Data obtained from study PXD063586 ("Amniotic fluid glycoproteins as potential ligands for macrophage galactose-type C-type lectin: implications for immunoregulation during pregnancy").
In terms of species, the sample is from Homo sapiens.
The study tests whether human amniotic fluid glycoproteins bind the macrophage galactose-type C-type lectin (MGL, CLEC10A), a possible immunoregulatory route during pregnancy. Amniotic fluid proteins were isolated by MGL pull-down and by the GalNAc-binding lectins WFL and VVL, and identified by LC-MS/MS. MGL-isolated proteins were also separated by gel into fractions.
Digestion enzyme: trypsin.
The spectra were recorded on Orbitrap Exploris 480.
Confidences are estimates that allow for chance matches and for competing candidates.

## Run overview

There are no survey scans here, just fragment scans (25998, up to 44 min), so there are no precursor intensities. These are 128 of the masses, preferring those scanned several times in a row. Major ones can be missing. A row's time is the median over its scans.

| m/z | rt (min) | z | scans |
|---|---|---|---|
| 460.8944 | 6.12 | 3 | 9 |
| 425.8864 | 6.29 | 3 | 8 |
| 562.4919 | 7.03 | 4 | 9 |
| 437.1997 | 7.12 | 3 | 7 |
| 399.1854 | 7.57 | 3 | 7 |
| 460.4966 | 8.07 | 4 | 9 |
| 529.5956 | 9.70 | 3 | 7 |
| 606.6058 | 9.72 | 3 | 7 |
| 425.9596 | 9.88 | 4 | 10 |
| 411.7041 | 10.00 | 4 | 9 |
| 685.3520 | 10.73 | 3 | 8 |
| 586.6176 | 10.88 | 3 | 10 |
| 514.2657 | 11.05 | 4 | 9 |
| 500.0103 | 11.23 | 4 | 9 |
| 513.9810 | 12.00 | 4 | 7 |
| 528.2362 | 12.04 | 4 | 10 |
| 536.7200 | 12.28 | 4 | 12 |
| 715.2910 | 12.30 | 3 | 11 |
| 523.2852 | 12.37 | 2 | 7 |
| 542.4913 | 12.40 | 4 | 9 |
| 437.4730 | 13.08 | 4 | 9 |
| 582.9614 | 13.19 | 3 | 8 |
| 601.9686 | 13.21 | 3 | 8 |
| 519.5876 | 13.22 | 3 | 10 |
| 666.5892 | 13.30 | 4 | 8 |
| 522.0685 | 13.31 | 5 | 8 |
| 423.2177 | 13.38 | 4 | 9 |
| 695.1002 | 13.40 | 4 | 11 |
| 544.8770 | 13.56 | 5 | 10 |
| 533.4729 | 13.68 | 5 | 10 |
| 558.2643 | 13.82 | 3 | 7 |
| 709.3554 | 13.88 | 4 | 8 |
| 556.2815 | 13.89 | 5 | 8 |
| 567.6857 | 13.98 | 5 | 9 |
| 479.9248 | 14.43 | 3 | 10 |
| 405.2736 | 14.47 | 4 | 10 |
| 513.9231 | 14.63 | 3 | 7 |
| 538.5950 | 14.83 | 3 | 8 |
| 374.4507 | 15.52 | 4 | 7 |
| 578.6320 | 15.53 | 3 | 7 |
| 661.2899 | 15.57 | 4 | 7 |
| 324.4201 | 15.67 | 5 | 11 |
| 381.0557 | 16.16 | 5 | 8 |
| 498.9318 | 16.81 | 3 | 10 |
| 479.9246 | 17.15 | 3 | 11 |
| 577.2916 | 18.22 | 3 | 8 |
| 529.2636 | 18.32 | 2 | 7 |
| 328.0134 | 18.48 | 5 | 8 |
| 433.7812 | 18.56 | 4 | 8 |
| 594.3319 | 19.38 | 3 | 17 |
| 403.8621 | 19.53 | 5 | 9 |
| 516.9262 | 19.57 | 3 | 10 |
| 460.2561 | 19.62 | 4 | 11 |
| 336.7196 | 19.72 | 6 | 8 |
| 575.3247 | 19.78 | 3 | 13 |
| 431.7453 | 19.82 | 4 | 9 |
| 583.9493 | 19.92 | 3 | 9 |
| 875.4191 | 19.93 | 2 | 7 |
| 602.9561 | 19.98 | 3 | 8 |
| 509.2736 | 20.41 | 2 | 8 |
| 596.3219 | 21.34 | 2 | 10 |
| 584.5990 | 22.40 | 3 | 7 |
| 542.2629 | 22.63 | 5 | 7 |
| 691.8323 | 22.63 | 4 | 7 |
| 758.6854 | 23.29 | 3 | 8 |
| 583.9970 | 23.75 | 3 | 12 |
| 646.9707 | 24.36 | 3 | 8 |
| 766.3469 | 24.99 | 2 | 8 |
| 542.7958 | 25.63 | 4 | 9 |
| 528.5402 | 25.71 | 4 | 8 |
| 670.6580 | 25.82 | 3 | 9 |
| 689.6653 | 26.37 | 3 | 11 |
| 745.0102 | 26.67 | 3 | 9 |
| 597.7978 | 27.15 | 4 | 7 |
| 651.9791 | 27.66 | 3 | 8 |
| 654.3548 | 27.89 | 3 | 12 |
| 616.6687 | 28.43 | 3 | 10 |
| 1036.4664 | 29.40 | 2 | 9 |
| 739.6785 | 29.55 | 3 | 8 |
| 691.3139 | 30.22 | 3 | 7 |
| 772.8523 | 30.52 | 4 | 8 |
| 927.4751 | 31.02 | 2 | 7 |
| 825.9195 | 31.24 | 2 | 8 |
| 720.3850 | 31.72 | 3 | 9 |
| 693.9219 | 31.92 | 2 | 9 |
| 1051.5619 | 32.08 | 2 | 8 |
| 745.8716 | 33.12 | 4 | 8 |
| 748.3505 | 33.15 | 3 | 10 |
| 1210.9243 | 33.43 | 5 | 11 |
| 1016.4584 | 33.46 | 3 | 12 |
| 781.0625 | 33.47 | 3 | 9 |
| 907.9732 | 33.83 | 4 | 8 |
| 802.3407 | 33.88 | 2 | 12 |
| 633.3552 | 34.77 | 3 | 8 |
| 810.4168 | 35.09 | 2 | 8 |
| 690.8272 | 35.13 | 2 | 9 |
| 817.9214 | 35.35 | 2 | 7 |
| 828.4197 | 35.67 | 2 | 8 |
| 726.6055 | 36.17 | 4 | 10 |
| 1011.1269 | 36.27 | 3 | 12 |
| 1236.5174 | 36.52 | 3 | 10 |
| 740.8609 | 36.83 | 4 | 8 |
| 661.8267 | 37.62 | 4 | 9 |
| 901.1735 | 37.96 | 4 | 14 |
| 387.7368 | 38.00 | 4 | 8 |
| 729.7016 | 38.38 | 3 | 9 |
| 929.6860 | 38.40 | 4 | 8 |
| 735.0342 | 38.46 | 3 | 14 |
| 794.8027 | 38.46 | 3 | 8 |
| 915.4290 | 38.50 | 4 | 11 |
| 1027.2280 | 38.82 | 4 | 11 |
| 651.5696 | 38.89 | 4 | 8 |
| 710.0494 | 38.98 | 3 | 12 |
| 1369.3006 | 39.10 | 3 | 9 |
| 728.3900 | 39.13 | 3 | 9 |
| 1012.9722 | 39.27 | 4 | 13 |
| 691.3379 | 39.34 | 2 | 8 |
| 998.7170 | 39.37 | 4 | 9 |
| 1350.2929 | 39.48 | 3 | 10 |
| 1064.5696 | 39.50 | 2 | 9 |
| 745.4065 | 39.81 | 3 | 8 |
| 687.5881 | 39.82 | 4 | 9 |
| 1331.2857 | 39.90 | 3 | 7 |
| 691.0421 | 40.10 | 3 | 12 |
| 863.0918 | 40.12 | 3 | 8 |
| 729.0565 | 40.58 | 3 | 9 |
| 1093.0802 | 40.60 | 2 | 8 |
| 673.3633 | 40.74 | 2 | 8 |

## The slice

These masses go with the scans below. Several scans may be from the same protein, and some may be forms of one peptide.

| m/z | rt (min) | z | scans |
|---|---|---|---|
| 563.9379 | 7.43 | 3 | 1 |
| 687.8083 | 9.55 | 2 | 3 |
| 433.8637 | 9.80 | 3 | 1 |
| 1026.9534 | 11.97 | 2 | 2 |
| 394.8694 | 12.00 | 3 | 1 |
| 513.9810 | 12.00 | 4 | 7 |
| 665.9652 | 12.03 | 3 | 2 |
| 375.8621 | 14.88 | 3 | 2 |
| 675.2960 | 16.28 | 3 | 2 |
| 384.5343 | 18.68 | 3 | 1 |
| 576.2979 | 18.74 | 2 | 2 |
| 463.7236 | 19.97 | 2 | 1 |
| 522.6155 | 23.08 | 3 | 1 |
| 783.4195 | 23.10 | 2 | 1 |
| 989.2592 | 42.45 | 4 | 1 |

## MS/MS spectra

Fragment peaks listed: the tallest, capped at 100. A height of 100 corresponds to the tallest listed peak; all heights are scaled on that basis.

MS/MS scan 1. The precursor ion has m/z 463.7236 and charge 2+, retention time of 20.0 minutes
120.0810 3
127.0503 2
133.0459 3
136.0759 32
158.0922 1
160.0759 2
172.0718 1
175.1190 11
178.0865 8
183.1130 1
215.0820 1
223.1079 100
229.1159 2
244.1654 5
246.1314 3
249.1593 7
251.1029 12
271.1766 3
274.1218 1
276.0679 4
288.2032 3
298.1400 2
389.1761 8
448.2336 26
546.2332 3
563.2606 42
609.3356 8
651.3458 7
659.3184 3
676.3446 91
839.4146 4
First choice: SYLDC(cam)IR
Assignment confidence: 99%
Also possible: nothing close
Source protein: Serotransferrin (TF, P02787)
Marked peaks:
175.1190,y(1)
288.2032,y(2)
448.2336,y(3)
563.2606,y(4)
676.3446,y(5)
839.4146,y(6)
251.1029,b(2)
158.0922,y(1)-NH3
271.1766,y(2)-NH3
546.2332,y(4)-NH3
659.3184,y(5)-NH3
223.1079,a(2)
274.1218,int. C(cam)I
136.0759,immonium Y

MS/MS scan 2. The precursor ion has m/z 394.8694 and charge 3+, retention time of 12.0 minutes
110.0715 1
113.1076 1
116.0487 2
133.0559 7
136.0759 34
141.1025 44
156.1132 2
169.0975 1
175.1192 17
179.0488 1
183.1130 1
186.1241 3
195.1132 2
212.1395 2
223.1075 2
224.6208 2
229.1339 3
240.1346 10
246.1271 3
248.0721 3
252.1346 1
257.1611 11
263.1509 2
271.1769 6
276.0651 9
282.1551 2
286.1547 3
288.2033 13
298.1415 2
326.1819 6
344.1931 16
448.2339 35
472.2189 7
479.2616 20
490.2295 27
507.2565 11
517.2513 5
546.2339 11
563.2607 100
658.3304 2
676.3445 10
Compared with scan 1, the neutral mass is about 256.15 Da heavier. Recurring here: scan 1's y(1), y(2), y(3), y(4) and y(5). Moved by the same mass: scan 1's b(2) to 507.2565 (b(4) here).
First choice: (cam)-KASYLDC(cam)IR
Assignment confidence: 75%
Also possible: K(cam)ASYLDC(cam)IR (10%)
These differ only in where the modification sits.
Source protein: Serotransferrin (TF, P02787)
Marked peaks (first sequence):
175.1192,y(1)
288.2033,y(2)
448.2339,y(3)
224.6208,y(3)++
563.2607,y(4)
676.3445,y(5)
186.1241,b(1)
257.1611,b(2)
344.1931,b(3)
507.2565,b(4)
271.1769,y(2)-NH3
546.2339,y(4)-NH3
658.3304,y(5)-H2O
240.1346,b(2)-NH3
326.1819,b(3)-H2O
490.2295,b(4)-NH3
479.2616,a(4)
248.0721,int. DC(cam)-CO
276.0651,int. DC(cam)
136.0759,immonium Y

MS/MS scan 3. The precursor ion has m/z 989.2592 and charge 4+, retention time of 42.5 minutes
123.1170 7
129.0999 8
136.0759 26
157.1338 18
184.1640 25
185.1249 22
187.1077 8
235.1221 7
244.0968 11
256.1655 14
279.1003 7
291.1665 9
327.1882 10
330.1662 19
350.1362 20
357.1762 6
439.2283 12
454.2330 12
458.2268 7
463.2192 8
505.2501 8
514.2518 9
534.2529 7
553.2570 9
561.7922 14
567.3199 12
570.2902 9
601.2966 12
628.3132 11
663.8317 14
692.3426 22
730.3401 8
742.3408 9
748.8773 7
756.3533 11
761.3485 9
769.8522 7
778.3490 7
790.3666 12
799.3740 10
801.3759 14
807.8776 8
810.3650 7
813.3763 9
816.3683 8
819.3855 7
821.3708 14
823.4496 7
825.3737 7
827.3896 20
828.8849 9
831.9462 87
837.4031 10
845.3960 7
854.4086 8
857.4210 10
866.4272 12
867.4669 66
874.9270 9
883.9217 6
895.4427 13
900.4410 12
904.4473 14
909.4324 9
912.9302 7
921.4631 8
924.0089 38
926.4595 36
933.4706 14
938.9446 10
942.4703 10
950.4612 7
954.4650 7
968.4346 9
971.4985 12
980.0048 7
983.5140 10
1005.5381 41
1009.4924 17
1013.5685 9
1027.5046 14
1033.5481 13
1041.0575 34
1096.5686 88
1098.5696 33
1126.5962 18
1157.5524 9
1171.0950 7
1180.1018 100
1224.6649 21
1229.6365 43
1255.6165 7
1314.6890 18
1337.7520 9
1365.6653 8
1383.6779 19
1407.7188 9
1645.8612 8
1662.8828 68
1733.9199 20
First choice: AIAANEADAVTLDAGLVYDAYLAPNNLKPVVAEFYGSK
Assignment confidence: 99%
Also possible: nothing close
Source protein: Serotransferrin (TF, P02787)
Marked peaks:
291.1665,y(3)
454.2330,y(4)
601.2966,y(5)
730.3401,y(6)
801.3759,y(7)
900.4410,y(8)
1096.5686,y(10)
1224.6649,y(11)
1337.7520,y(12)
1662.8828,y(15)
831.9462,y(15)++
1733.9199,y(16)
867.4669,y(16)++
924.0089,y(17)++
1005.5381,y(18)++
1041.0575,y(19)++
1098.5696,y(20)++
1180.1018,y(21)++
1229.6365,y(22)++
1314.6890,y(24)++
1407.7188,y(26)++
971.4985,y(37)++++
256.1655,b(3)
570.2902,b(6)
756.3533,b(8)
827.3896,b(9)
926.4595,b(10)
1027.5046,b(11)
1255.6165,b(13)
1383.6779,b(15)
1645.8612,y(15)-NH3
1171.0950,y(21)-H2O++
553.2570,b(6)-NH3
810.3650,b(9)-NH3
909.4324,b(10)-NH3
1009.4924,b(11)-H2O
1365.6653,b(15)-H2O
157.1338,a(2)
330.1662,int. TLD
350.1362,int. YDA
357.1762,int. ADAV
439.2283,int. PNNL
463.2192,int. DAYL
136.0759,immonium Y

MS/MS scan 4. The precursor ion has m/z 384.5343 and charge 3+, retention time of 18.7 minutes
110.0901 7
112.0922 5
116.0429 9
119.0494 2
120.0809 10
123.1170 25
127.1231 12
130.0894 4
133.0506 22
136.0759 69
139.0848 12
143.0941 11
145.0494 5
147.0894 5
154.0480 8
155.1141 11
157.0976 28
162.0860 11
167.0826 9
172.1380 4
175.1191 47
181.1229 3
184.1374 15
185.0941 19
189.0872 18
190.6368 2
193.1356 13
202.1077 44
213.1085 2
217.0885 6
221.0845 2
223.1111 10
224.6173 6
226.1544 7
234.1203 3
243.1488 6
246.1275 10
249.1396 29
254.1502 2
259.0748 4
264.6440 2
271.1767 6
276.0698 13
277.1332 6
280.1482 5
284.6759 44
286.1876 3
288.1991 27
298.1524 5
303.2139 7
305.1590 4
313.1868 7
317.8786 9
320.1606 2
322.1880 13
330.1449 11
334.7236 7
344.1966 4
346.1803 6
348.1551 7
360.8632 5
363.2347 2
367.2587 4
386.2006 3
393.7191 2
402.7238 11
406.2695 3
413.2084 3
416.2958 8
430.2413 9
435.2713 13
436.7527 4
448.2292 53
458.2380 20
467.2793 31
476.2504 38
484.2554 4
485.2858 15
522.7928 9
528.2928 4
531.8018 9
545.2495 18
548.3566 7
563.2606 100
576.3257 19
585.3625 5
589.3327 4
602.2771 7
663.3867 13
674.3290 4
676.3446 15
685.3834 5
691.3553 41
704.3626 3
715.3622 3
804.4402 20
Compared with scan 1, this peptide measures about 225.15 Da heavier. The peaks in common include scan 1's y(1), y(2), y(3), y(4) and y(5). Moved by the same mass: that scan's b(2) to 476.2504 (b(4) here).
First choice: (+26)-KASYLDC(cam)IR
Assignment confidence: 75%
Also possible: nothing close
Source protein: Serotransferrin (TF, P02787), if the peptide is right
Marked peaks:
175.1191,y(1)
288.1991,y(2)
448.2292,y(3)
224.6173,y(3)++
563.2606,y(4)
676.3446,y(5)
226.1544,b(2)
313.1868,b(3)
157.0976,b(3)++
476.2504,b(4)
589.3327,b(5)
704.3626,b(6)
271.1767,y(2)-NH3
545.2495,y(4)-H2O
458.2380,b(4)-H2O
127.1231,a(1)
136.0759,immonium Y

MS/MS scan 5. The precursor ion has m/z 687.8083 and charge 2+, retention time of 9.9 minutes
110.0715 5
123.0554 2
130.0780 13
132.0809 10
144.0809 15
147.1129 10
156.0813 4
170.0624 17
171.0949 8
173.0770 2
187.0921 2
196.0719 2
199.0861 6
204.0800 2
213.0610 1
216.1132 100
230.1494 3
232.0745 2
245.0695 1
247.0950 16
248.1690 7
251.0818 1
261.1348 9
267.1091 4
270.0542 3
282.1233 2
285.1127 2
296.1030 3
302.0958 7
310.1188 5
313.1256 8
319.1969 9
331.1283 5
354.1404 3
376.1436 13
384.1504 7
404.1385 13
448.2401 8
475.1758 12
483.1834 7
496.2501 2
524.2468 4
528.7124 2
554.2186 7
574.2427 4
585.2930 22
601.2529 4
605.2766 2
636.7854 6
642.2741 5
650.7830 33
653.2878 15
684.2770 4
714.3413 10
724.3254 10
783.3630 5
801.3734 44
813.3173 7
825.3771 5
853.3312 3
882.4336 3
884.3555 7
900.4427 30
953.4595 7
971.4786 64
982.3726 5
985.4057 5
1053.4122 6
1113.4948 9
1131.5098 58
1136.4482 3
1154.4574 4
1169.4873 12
First choice: (cam)-WC(cam)AVSEHEATK
Assignment confidence: 85%
Also possible: nothing close
Source protein: Serotransferrin (TF, P02787)
Marked peaks:
147.1129,y(1)
319.1969,y(3)
448.2401,y(4)
585.2930,y(5)
714.3413,y(6)
801.3734,y(7)
900.4427,y(8)
971.4786,y(9)
1131.5098,y(10)
404.1385,b(2)
475.1758,b(3)
574.2427,b(4)
528.7124,b(8)++
230.1494,y(2)-H2O
783.3630,y(7)-H2O
882.4336,y(8)-H2O
953.4595,y(9)-H2O
1113.4948,y(10)-H2O
216.1132,a(1)
376.1436,a(2)
204.0800,int. C(cam)A-CO
232.0745,int. C(cam)A
267.1091,int. EH
354.1404,int. SEH
483.1834,int. SEHE
110.0715,immonium H

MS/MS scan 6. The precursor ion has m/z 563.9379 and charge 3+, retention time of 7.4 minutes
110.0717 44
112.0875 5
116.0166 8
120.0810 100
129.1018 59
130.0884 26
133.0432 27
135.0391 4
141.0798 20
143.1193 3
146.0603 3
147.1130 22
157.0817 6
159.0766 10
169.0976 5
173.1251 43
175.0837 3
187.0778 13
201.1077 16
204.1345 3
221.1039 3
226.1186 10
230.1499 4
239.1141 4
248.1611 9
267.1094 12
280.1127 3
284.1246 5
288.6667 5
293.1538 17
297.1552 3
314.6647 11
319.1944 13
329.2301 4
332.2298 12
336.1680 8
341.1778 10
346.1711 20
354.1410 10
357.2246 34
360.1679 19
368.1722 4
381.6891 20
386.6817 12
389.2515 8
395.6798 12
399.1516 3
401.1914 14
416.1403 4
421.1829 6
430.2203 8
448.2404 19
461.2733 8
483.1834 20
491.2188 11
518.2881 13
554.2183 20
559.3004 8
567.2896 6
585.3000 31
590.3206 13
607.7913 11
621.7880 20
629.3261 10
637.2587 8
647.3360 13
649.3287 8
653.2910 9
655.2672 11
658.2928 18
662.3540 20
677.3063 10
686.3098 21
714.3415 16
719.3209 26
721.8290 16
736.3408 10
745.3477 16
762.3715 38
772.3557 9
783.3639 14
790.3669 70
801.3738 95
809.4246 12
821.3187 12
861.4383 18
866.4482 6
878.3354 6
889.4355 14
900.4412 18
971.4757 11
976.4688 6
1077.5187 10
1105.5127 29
Relative to scan 5, the neutral mass is about 315.19 Da heavier. The peaks in common include that scan's y(1), y(3), y(4), y(5), y(6), y(7), y(8) and y(9). Moved by the same mass, divided by the ion's charge: that scan's b(3) to 790.3669 (b(6) here), b(4) to 889.4355 (b(7) here), b(8)++ to 686.3098 (b(11)++ here).
First choice: TVRW(ox)C(cam)AVSEHEATK
Assignment confidence: 90%
Also possible: nothing close
Source protein: Serotransferrin (TF, P02787)
Marked peaks:
147.1130,y(1)
248.1611,y(2)
319.1944,y(3)
448.2404,y(4)
585.3000,y(5)
293.1538,y(5)++
714.3415,y(6)
801.3738,y(7)
401.1914,y(7)++
900.4412,y(8)
971.4757,y(9)
745.3477,y(12)++
357.2246,b(3)
559.3004,b(4)
360.1679,b(5)++
790.3669,b(6)
889.4355,b(7)
976.4688,b(8)
1105.5127,b(9)
621.7880,b(10)++
686.3098,b(11)++
721.8290,b(12)++
772.3557,b(13)++
129.1018,y(1)-H2O
130.0884,y(1)-NH3
230.1499,y(2)-H2O
567.2896,y(5)-H2O
783.3639,y(7)-H2O
658.2928,y(11)-H2O++
736.3408,y(12)-H2O++
386.6817,b(6)-H2O++
677.3063,b(11)-H2O++
329.2301,a(3)
762.3715,a(6)
861.4383,a(7)
1077.5187,a(9)
239.1141,int. EH-CO
267.1094,int. EH
354.1410,int. SEH
483.1834,int. SEHE
110.0717,immonium H
112.0875,immonium R-NH3
133.0432,immonium C(cam)

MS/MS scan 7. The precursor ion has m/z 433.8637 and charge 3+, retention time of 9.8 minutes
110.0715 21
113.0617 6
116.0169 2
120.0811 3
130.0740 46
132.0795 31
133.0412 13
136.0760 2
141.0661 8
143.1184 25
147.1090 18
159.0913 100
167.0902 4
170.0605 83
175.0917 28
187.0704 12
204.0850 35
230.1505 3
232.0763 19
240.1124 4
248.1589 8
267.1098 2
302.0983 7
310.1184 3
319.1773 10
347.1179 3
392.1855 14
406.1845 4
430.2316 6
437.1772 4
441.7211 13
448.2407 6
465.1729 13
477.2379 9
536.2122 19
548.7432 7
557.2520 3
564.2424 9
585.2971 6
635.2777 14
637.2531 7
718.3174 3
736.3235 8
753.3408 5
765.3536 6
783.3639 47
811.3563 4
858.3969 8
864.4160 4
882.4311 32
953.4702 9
First choice: WC(cam)AVS(-h2o)EHEATK
Assignment confidence: 50%
Also possible: WC(cam)AVSE(-h2o)HEATK (40%)
These differ only in where the modification sits.
Source protein: Serotransferrin (TF, P02787)
Marked peaks (first sequence):
248.1589,y(2)
448.2407,y(4)
585.2971,y(5)
783.3639,y(7)
392.1855,y(7)++
882.4311,y(8)
441.7211,y(8)++
953.4702,y(9)
477.2379,y(9)++
557.2520,y(10)++
347.1179,b(2)
230.1505,y(2)-H2O
430.2316,y(4)-H2O
765.3536,y(7)-H2O
864.4160,y(8)-H2O
548.7432,y(10)-NH3++
465.1729,int. S(-h2o)EHE
110.0715,immonium H
159.0913,immonium W

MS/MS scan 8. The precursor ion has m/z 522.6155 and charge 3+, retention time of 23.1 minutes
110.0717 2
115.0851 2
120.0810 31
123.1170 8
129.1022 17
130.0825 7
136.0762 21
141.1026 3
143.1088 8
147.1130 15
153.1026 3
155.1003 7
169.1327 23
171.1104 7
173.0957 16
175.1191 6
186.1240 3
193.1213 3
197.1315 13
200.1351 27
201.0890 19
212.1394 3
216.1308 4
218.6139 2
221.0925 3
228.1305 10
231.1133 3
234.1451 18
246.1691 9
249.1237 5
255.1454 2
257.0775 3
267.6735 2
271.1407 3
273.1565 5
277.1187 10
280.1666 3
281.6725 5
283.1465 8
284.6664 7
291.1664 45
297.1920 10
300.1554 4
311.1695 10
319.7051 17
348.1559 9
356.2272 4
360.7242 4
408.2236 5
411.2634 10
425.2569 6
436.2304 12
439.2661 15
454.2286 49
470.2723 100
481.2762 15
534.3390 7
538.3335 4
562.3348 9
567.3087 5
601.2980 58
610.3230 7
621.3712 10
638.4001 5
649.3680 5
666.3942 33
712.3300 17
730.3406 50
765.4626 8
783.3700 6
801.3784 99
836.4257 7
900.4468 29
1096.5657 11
Relative to scan 3, the neutral mass is about 2388.18 Da lighter. Recurring here: that scan's y(3), y(4), y(5), y(6), y(7), y(8) and y(10).
First choice: NNLKPVVAEFYGSK
Assignment confidence: 98%
Also possible: nothing close
Source protein: Serotransferrin (TF, P02787)
Marked peaks:
147.1130,y(1)
234.1451,y(2)
291.1664,y(3)
454.2286,y(4)
601.2980,y(5)
730.3406,y(6)
801.3784,y(7)
900.4468,y(8)
1096.5657,y(10)
470.2723,b(4)
666.3942,b(6)
765.4626,b(7)
129.1022,y(1)-H2O
273.1565,y(3)-H2O
218.6139,y(4)-H2O++
712.3300,y(6)-H2O
783.3700,y(7)-H2O
649.3680,b(6)-NH3
638.4001,a(6)
201.0890,int. AE
221.0925,int. YG
249.1237,int. EF-CO
277.1187,int. EF
300.1554,int. VAE
348.1559,int. AEF
356.2272,int. NLK
120.0810,immonium F
136.0762,immonium Y

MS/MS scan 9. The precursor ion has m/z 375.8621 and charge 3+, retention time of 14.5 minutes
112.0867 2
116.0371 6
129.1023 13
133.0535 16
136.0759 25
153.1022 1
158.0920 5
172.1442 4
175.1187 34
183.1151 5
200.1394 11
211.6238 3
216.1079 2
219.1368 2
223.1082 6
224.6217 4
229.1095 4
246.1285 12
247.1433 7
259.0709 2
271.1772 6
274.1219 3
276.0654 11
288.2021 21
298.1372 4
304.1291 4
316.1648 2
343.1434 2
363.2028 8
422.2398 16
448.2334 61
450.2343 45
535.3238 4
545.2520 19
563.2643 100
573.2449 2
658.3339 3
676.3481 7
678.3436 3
Against scan 1, the neutral mass is about 199.13 Da heavier. Recurring here: that scan's y(1), y(2), y(3), y(4) and y(5). Moved by the same mass: that scan's b(2) to 450.2343 (b(4) here).
First choice: KASYLDC(cam)IR
Assignment confidence: 99%
Also possible: nothing close
Source protein: Serotransferrin (TF, P02787)
Marked peaks:
175.1187,y(1)
288.2021,y(2)
448.2334,y(3)
224.6217,y(3)++
563.2643,y(4)
676.3481,y(5)
200.1394,b(2)
450.2343,b(4)
678.3436,b(6)
158.0920,y(1)-NH3
271.1772,y(2)-NH3
216.1079,y(3)-NH3++
545.2520,y(4)-H2O
658.3339,y(5)-H2O
183.1151,b(2)-NH3
172.1442,a(2)
422.2398,a(4)
246.1285,int. C(cam)I-CO
274.1219,int. C(cam)I
276.0654,int. DC(cam)
112.0867,immonium R-NH3
136.0759,immonium Y

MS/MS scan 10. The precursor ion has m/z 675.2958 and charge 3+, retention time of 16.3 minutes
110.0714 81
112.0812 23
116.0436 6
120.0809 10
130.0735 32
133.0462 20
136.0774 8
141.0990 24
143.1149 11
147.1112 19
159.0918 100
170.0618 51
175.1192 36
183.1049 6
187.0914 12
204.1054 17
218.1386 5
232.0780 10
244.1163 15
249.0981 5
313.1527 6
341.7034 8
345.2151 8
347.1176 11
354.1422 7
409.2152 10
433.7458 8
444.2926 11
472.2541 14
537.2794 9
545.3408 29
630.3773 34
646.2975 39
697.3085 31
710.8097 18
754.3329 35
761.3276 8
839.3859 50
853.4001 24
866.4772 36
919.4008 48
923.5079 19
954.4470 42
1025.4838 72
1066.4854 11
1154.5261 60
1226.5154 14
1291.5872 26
First choice: WC(cam)AVSEHEATK(fo)C(cam)QSFR
Assignment confidence: 90%
Also possible: nothing close
Source protein: Serotransferrin (TF, P02787)
Marked peaks:
175.1192,y(1)
409.2152,y(3)
537.2794,y(4)
697.3085,y(5)
853.4001,y(6)
954.4470,y(7)
1025.4838,y(8)
1154.5261,y(9)
1291.5872,y(10)
646.2975,y(10)++
754.3329,y(12)++
839.3859,y(14)++
919.4008,y(15)++
347.1176,b(2)
354.1422,int. SEH
110.0714,immonium H
120.0809,immonium F
159.0918,immonium W

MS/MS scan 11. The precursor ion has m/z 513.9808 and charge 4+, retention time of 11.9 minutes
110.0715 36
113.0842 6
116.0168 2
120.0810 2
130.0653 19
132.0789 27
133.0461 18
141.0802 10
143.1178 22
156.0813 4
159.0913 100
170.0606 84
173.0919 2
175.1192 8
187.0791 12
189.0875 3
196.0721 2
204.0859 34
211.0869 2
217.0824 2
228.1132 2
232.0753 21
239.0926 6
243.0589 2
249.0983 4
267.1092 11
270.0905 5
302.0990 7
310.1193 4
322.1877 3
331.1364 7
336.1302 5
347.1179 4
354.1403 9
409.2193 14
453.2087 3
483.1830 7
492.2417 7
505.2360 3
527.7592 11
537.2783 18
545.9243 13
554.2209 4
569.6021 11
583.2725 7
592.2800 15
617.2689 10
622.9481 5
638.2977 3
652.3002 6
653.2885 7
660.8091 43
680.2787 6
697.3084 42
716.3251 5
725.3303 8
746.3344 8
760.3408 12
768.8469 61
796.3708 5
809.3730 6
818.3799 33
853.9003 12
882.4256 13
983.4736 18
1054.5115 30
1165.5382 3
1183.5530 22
Compared with scan 10, this peptide measures about 29.03 Da heavier. Recurring here: that scan's b(2), y(1), y(3), y(4) and y(5). Moved by the same mass, divided by the ion's charge: that scan's y(6) to 882.4256, y(7) to 983.4736, y(8) to 1054.5115, y(9) to 1183.5530, y(10)++ to 660.8091.
First choice: WC(cam)AVSEHEATK(cam)C(cam)QSFR
Assignment confidence: 90%
Also possible: nothing close
Source protein: Serotransferrin (TF, P02787)
Marked peaks:
175.1192,y(1)
322.1877,y(2)
409.2193,y(3)
537.2783,y(4)
697.3084,y(5)
882.4256,y(6)
983.4736,y(7)
492.2417,y(7)++
1054.5115,y(8)
527.7592,y(8)++
1183.5530,y(9)
592.2800,y(9)++
660.8091,y(10)++
725.3303,y(11)++
768.8469,y(12)++
818.3799,y(13)++
545.9243,y(13)+++
853.9003,y(14)++
569.6021,y(14)+++
622.9481,y(15)+++
347.1179,b(2)
680.2787,y(5)-NH3
1165.5382,y(9)-H2O
583.2725,y(9)-H2O++
652.3002,y(10)-NH3++
716.3251,y(11)-H2O++
760.3408,y(12)-NH3++
809.3730,y(13)-H2O++
173.0919,int. AT
189.0875,int. SE-CO
217.0824,int. SE
232.0753,int. C(cam)A
249.0983,int. EH-H2O
267.1092,int. EH
336.1302,int. SEH-H2O
354.1403,int. SEH
453.2087,int. VSEH
483.1830,int. SEHE
110.0715,immonium H
120.0810,immonium F
159.0913,immonium W

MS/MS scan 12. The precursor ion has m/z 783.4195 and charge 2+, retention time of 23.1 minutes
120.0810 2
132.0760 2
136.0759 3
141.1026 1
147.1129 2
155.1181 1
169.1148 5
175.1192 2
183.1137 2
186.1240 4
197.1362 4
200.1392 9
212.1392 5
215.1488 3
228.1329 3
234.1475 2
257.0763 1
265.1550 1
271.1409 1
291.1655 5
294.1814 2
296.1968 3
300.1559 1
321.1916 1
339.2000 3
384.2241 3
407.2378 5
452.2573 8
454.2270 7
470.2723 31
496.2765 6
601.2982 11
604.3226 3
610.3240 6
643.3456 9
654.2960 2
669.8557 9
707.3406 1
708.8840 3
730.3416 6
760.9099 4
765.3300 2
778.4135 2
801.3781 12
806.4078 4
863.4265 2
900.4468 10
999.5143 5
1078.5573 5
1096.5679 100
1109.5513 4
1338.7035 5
First choice: NLNKPVVAEFYGSK
Assignment confidence: 55%
Also possible: NNLKPVVAEFYGSK (15%)
Two adjacent residues could be the other way round.
Marked peaks (first sequence):
147.1129,y(1)
234.1475,y(2)
291.1655,y(3)
454.2270,y(4)
601.2982,y(5)
730.3416,y(6)
801.3781,y(7)
900.4468,y(8)
999.5143,y(9)
1096.5679,y(10)
1338.7035,y(12)
669.8557,y(12)++
228.1329,b(2)
470.2723,b(4)
1078.5573,y(10)-H2O
604.3226,y(11)-NH3++
452.2573,b(4)-H2O
200.1392,a(2)
296.1968,int. PVV
300.1559,int. VAE
496.2765,int. PVVAE
643.3456,int. PVVAEF
120.0810,immonium F
136.0759,immonium Y

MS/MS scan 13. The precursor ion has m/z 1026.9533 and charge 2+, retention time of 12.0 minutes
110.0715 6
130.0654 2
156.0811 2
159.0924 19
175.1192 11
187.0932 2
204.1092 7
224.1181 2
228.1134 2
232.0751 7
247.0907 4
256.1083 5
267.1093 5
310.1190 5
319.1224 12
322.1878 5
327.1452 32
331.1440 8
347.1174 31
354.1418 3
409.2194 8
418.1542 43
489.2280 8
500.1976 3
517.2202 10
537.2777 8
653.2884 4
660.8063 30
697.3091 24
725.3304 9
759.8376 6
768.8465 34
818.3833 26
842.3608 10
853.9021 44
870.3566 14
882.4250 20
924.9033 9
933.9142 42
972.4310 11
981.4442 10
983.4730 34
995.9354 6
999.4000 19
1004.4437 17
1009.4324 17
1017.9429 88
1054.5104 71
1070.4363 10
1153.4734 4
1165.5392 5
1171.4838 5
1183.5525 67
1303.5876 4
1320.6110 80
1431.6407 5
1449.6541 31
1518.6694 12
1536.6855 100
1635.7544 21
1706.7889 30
Same neutral mass as scan 11, at another charge and at about the same time. The peaks in common include scan 11's y(7), y(8), y(9), y(10)++, y(11)++, y(12)++, y(13)++ and y(14)++.
First choice: WC(cam)AVSEHEATK(cam)C(cam)QSFR
Assignment confidence: 90%
Also possible: nothing close
Source protein: Serotransferrin (TF, P02787)
Marked peaks:
175.1192,y(1)
322.1878,y(2)
409.2194,y(3)
537.2777,y(4)
697.3091,y(5)
882.4250,y(6)
983.4730,y(7)
1054.5104,y(8)
1183.5525,y(9)
1320.6110,y(10)
660.8063,y(10)++
1449.6541,y(11)
725.3304,y(11)++
1536.6855,y(12)
768.8465,y(12)++
1635.7544,y(13)
818.3833,y(13)++
1706.7889,y(14)
853.9021,y(14)++
933.9142,y(15)++
347.1174,b(2)
418.1542,b(3)
517.2202,b(4)
870.3566,b(7)
999.4000,b(8)
1070.4363,b(9)
1171.4838,b(10)
1165.5392,y(9)-H2O
1303.5876,y(10)-NH3
1431.6407,y(11)-H2O
1518.6694,y(12)-H2O
759.8376,y(12)-H2O++
924.9033,y(15)-H2O++
1153.4734,b(10)-H2O
319.1224,a(2)
489.2280,a(4)
842.3608,a(7)
1017.9429,precursor-H2O++
232.0751,int. C(cam)A
267.1093,int. EH
331.1440,int. C(cam)AV
354.1418,int. SEH
110.0715,immonium H
159.0924,immonium W

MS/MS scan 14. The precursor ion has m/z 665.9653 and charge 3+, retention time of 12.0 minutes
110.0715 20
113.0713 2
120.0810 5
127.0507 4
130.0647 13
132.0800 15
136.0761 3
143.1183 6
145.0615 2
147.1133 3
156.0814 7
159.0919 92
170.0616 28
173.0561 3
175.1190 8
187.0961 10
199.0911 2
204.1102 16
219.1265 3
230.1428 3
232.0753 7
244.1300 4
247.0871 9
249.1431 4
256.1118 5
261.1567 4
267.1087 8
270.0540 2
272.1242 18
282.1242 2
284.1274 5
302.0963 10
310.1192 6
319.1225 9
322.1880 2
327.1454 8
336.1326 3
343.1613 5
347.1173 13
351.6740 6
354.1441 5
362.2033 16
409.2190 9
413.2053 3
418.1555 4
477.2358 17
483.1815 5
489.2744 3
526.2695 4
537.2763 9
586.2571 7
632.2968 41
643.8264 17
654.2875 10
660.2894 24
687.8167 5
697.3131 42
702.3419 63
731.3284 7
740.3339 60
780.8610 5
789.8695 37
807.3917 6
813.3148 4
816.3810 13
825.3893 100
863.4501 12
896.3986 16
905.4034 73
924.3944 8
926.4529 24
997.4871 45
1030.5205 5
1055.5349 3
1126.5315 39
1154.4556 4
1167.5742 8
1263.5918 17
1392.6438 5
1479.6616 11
Compared with scan 13, the neutral mass is about 57.02 Da lighter. The peaks in common include scan 13's b(2), b(3), y(1), y(2), y(3), y(4) and y(5). Moved by the same mass, divided by the ion's charge: that scan's y(7) to 926.4529, y(8) to 997.4871, y(9) to 1126.5315, y(10) to 1263.5918, y(10)++ to 632.2968.
First choice: WC(cam)AVSEHEATKC(cam)QSFR
Assignment confidence: 99%
Also possible: nothing close
Source protein: Serotransferrin (TF, P02787)
Marked peaks:
175.1190,y(1)
322.1880,y(2)
409.2190,y(3)
537.2763,y(4)
697.3131,y(5)
413.2053,y(6)++
926.4529,y(7)
997.4871,y(8)
1126.5315,y(9)
1263.5918,y(10)
632.2968,y(10)++
1392.6438,y(11)
1479.6616,y(12)
740.3339,y(12)++
789.8695,y(13)++
905.4034,y(15)++
347.1173,b(2)
418.1555,b(3)
807.3917,y(6)-H2O
687.8167,y(11)-H2O++
731.3284,y(12)-H2O++
780.8610,y(13)-H2O++
816.3810,y(14)-H2O++
896.3986,y(15)-H2O++
319.1225,a(2)
660.2894,precursor-NH3+++
232.0753,int. C(cam)A
267.1087,int. EH
483.1815,int. SEHE
110.0715,immonium H
120.0810,immonium F
159.0919,immonium W

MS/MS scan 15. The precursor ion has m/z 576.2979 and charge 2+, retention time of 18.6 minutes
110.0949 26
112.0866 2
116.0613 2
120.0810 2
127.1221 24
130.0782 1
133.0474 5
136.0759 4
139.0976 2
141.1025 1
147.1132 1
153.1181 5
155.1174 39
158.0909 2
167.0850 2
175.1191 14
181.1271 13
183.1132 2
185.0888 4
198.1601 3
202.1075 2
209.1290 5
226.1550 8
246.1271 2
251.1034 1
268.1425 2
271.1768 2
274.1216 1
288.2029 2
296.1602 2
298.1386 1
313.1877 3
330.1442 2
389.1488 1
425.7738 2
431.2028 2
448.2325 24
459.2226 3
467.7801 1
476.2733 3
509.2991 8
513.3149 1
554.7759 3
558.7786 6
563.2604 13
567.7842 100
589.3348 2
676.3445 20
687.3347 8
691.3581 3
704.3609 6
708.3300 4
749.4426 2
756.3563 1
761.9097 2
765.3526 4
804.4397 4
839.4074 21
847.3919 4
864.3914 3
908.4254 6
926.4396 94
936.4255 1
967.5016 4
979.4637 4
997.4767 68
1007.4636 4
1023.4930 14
Relative to scan 9, this peptide measures about 26.02 Da heavier. Recurring here: scan 9's y(1), y(2), y(3), y(4) and y(5). Moved by the same mass: that scan's b(2) to 226.1550, b(6) to 704.3609.
First choice: (+26)-KASYLDC(cam)IR
Assignment confidence: 90%
Also possible: nothing close
Source protein: Serotransferrin (TF, P02787)
Marked peaks:
175.1191,y(1)
288.2029,y(2)
448.2325,y(3)
563.2604,y(4)
676.3445,y(5)
839.4074,y(6)
926.4396,y(7)
997.4767,y(8)
155.1174,b(1)
226.1550,b(2)
313.1877,b(3)
589.3348,b(5)
704.3609,b(6)
864.3914,b(7)
158.0909,y(1)-NH3
271.1768,y(2)-NH3
431.2028,y(3)-NH3
908.4254,y(7)-H2O
979.4637,y(8)-H2O
209.1290,b(2)-NH3
296.1602,b(3)-NH3
459.2226,b(4)-NH3
687.3347,b(6)-NH3
127.1221,a(1)
198.1601,a(2)
567.7842,precursor-NH3++
246.1271,int. C(cam)I-CO
251.1034,int. SY
274.1216,int. C(cam)I
389.1488,int. LDC(cam)
112.0866,immonium R-NH3
136.0759,immonium Y

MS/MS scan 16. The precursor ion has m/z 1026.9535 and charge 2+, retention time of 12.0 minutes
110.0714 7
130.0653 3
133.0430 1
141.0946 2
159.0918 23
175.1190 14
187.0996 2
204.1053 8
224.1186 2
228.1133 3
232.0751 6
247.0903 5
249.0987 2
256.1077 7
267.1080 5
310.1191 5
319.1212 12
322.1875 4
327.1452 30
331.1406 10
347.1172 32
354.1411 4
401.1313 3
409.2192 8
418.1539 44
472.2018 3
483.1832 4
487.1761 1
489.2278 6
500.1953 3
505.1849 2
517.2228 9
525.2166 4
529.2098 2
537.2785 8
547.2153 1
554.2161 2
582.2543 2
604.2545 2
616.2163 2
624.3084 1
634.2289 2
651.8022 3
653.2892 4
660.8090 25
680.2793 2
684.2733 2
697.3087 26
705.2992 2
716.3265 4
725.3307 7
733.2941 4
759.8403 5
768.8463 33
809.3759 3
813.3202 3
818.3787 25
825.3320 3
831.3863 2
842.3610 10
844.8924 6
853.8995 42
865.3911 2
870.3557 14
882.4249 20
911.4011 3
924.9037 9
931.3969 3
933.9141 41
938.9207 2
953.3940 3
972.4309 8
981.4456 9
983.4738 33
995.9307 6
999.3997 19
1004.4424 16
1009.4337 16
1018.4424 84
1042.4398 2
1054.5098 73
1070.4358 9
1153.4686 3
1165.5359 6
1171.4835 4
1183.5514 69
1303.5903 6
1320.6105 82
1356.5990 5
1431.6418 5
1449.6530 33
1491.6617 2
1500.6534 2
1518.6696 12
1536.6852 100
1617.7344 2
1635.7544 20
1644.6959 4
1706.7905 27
The same precursor as scan 13 and at about the same time. The peaks in common include that scan's y(11)++, y(12), y(12)++, y(13), y(13)++, y(14), y(14)++ and y(15)++.
First choice: WC(cam)AVSEHEATK(cam)C(cam)QSFR
Assignment confidence: 90%
Also possible: nothing close
Source protein: Serotransferrin (TF, P02787)
Marked peaks:
175.1190,y(1)
322.1875,y(2)
409.2192,y(3)
537.2785,y(4)
697.3087,y(5)
882.4249,y(6)
983.4738,y(7)
1054.5098,y(8)
1183.5514,y(9)
1320.6105,y(10)
660.8090,y(10)++
1449.6530,y(11)
725.3307,y(11)++
1536.6852,y(12)
768.8463,y(12)++
1635.7544,y(13)
818.3787,y(13)++
1706.7905,y(14)
853.8995,y(14)++
933.9141,y(15)++
347.1172,b(2)
418.1539,b(3)
517.2228,b(4)
604.2545,b(5)
733.2941,b(6)
870.3557,b(7)
999.3997,b(8)
1070.4358,b(9)
1171.4835,b(10)
1356.5990,b(11)
1644.6959,b(13)
680.2793,y(5)-NH3
865.3911,y(6)-NH3
1165.5359,y(9)-H2O
1303.5903,y(10)-NH3
651.8022,y(10)-H2O++
1431.6418,y(11)-H2O
716.3265,y(11)-H2O++
1518.6696,y(12)-H2O
759.8403,y(12)-H2O++
1617.7344,y(13)-H2O
809.3759,y(13)-H2O++
844.8924,y(14)-H2O++
924.9037,y(15)-H2O++
1153.4686,b(10)-H2O
319.1212,a(2)
489.2278,a(4)
705.2992,a(6)
842.3610,a(7)
1042.4398,a(9)
1018.4424,precursor-NH3++
232.0751,int. C(cam)A
249.0987,int. EH-H2O
267.1080,int. EH
331.1406,int. C(cam)AV
354.1411,int. SEH
483.1832,int. SEHE
110.0714,immonium H
133.0430,immonium C(cam)
159.0918,immonium W

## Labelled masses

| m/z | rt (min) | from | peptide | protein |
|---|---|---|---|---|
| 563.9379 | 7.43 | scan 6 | TVRW(ox)C(cam)AVSEHEATK | TF |
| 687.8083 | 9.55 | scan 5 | (cam)-WC(cam)AVSEHEATK | TF |
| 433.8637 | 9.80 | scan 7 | WC(cam)AVS(-h2o)EHEATK (site uncertain) | TF |
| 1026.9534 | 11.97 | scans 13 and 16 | WC(cam)AVSEHEATK(cam)C(cam)QSFR | TF |
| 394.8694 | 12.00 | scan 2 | (cam)-KASYLDC(cam)IR (site uncertain) | TF |
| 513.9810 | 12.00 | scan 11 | WC(cam)AVSEHEATK(cam)C(cam)QSFR | TF |
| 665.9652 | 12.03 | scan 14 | WC(cam)AVSEHEATKC(cam)QSFR | TF |
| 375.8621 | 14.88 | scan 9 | KASYLDC(cam)IR | TF |
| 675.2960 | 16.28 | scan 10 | WC(cam)AVSEHEATK(fo)C(cam)QSFR | TF |
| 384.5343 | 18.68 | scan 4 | (+26)-KASYLDC(cam)IR (uncertain) | TF, if the peptide is right |
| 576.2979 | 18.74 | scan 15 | (+26)-KASYLDC(cam)IR | TF |
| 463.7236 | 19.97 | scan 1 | SYLDC(cam)IR | TF |
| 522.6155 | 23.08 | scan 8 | NNLKPVVAEFYGSK | TF |
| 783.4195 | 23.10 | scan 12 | NLNKPVVAEFYGSK (uncertain) | - |
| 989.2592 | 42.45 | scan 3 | AIAANEADAVTLDAGLVYDAYLAPNNLKPVVAEFYGSK | TF |

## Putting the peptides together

- Scans 1, 2, 3, 5, 6, 7, 8, 9, 10, 11, 13, 14, 15 and 16: 7 peptides of Serotransferrin (TF, P02787). These scans cover residues 24-42 and 61-107 of its 698 residues. Scan 4 may belong here too.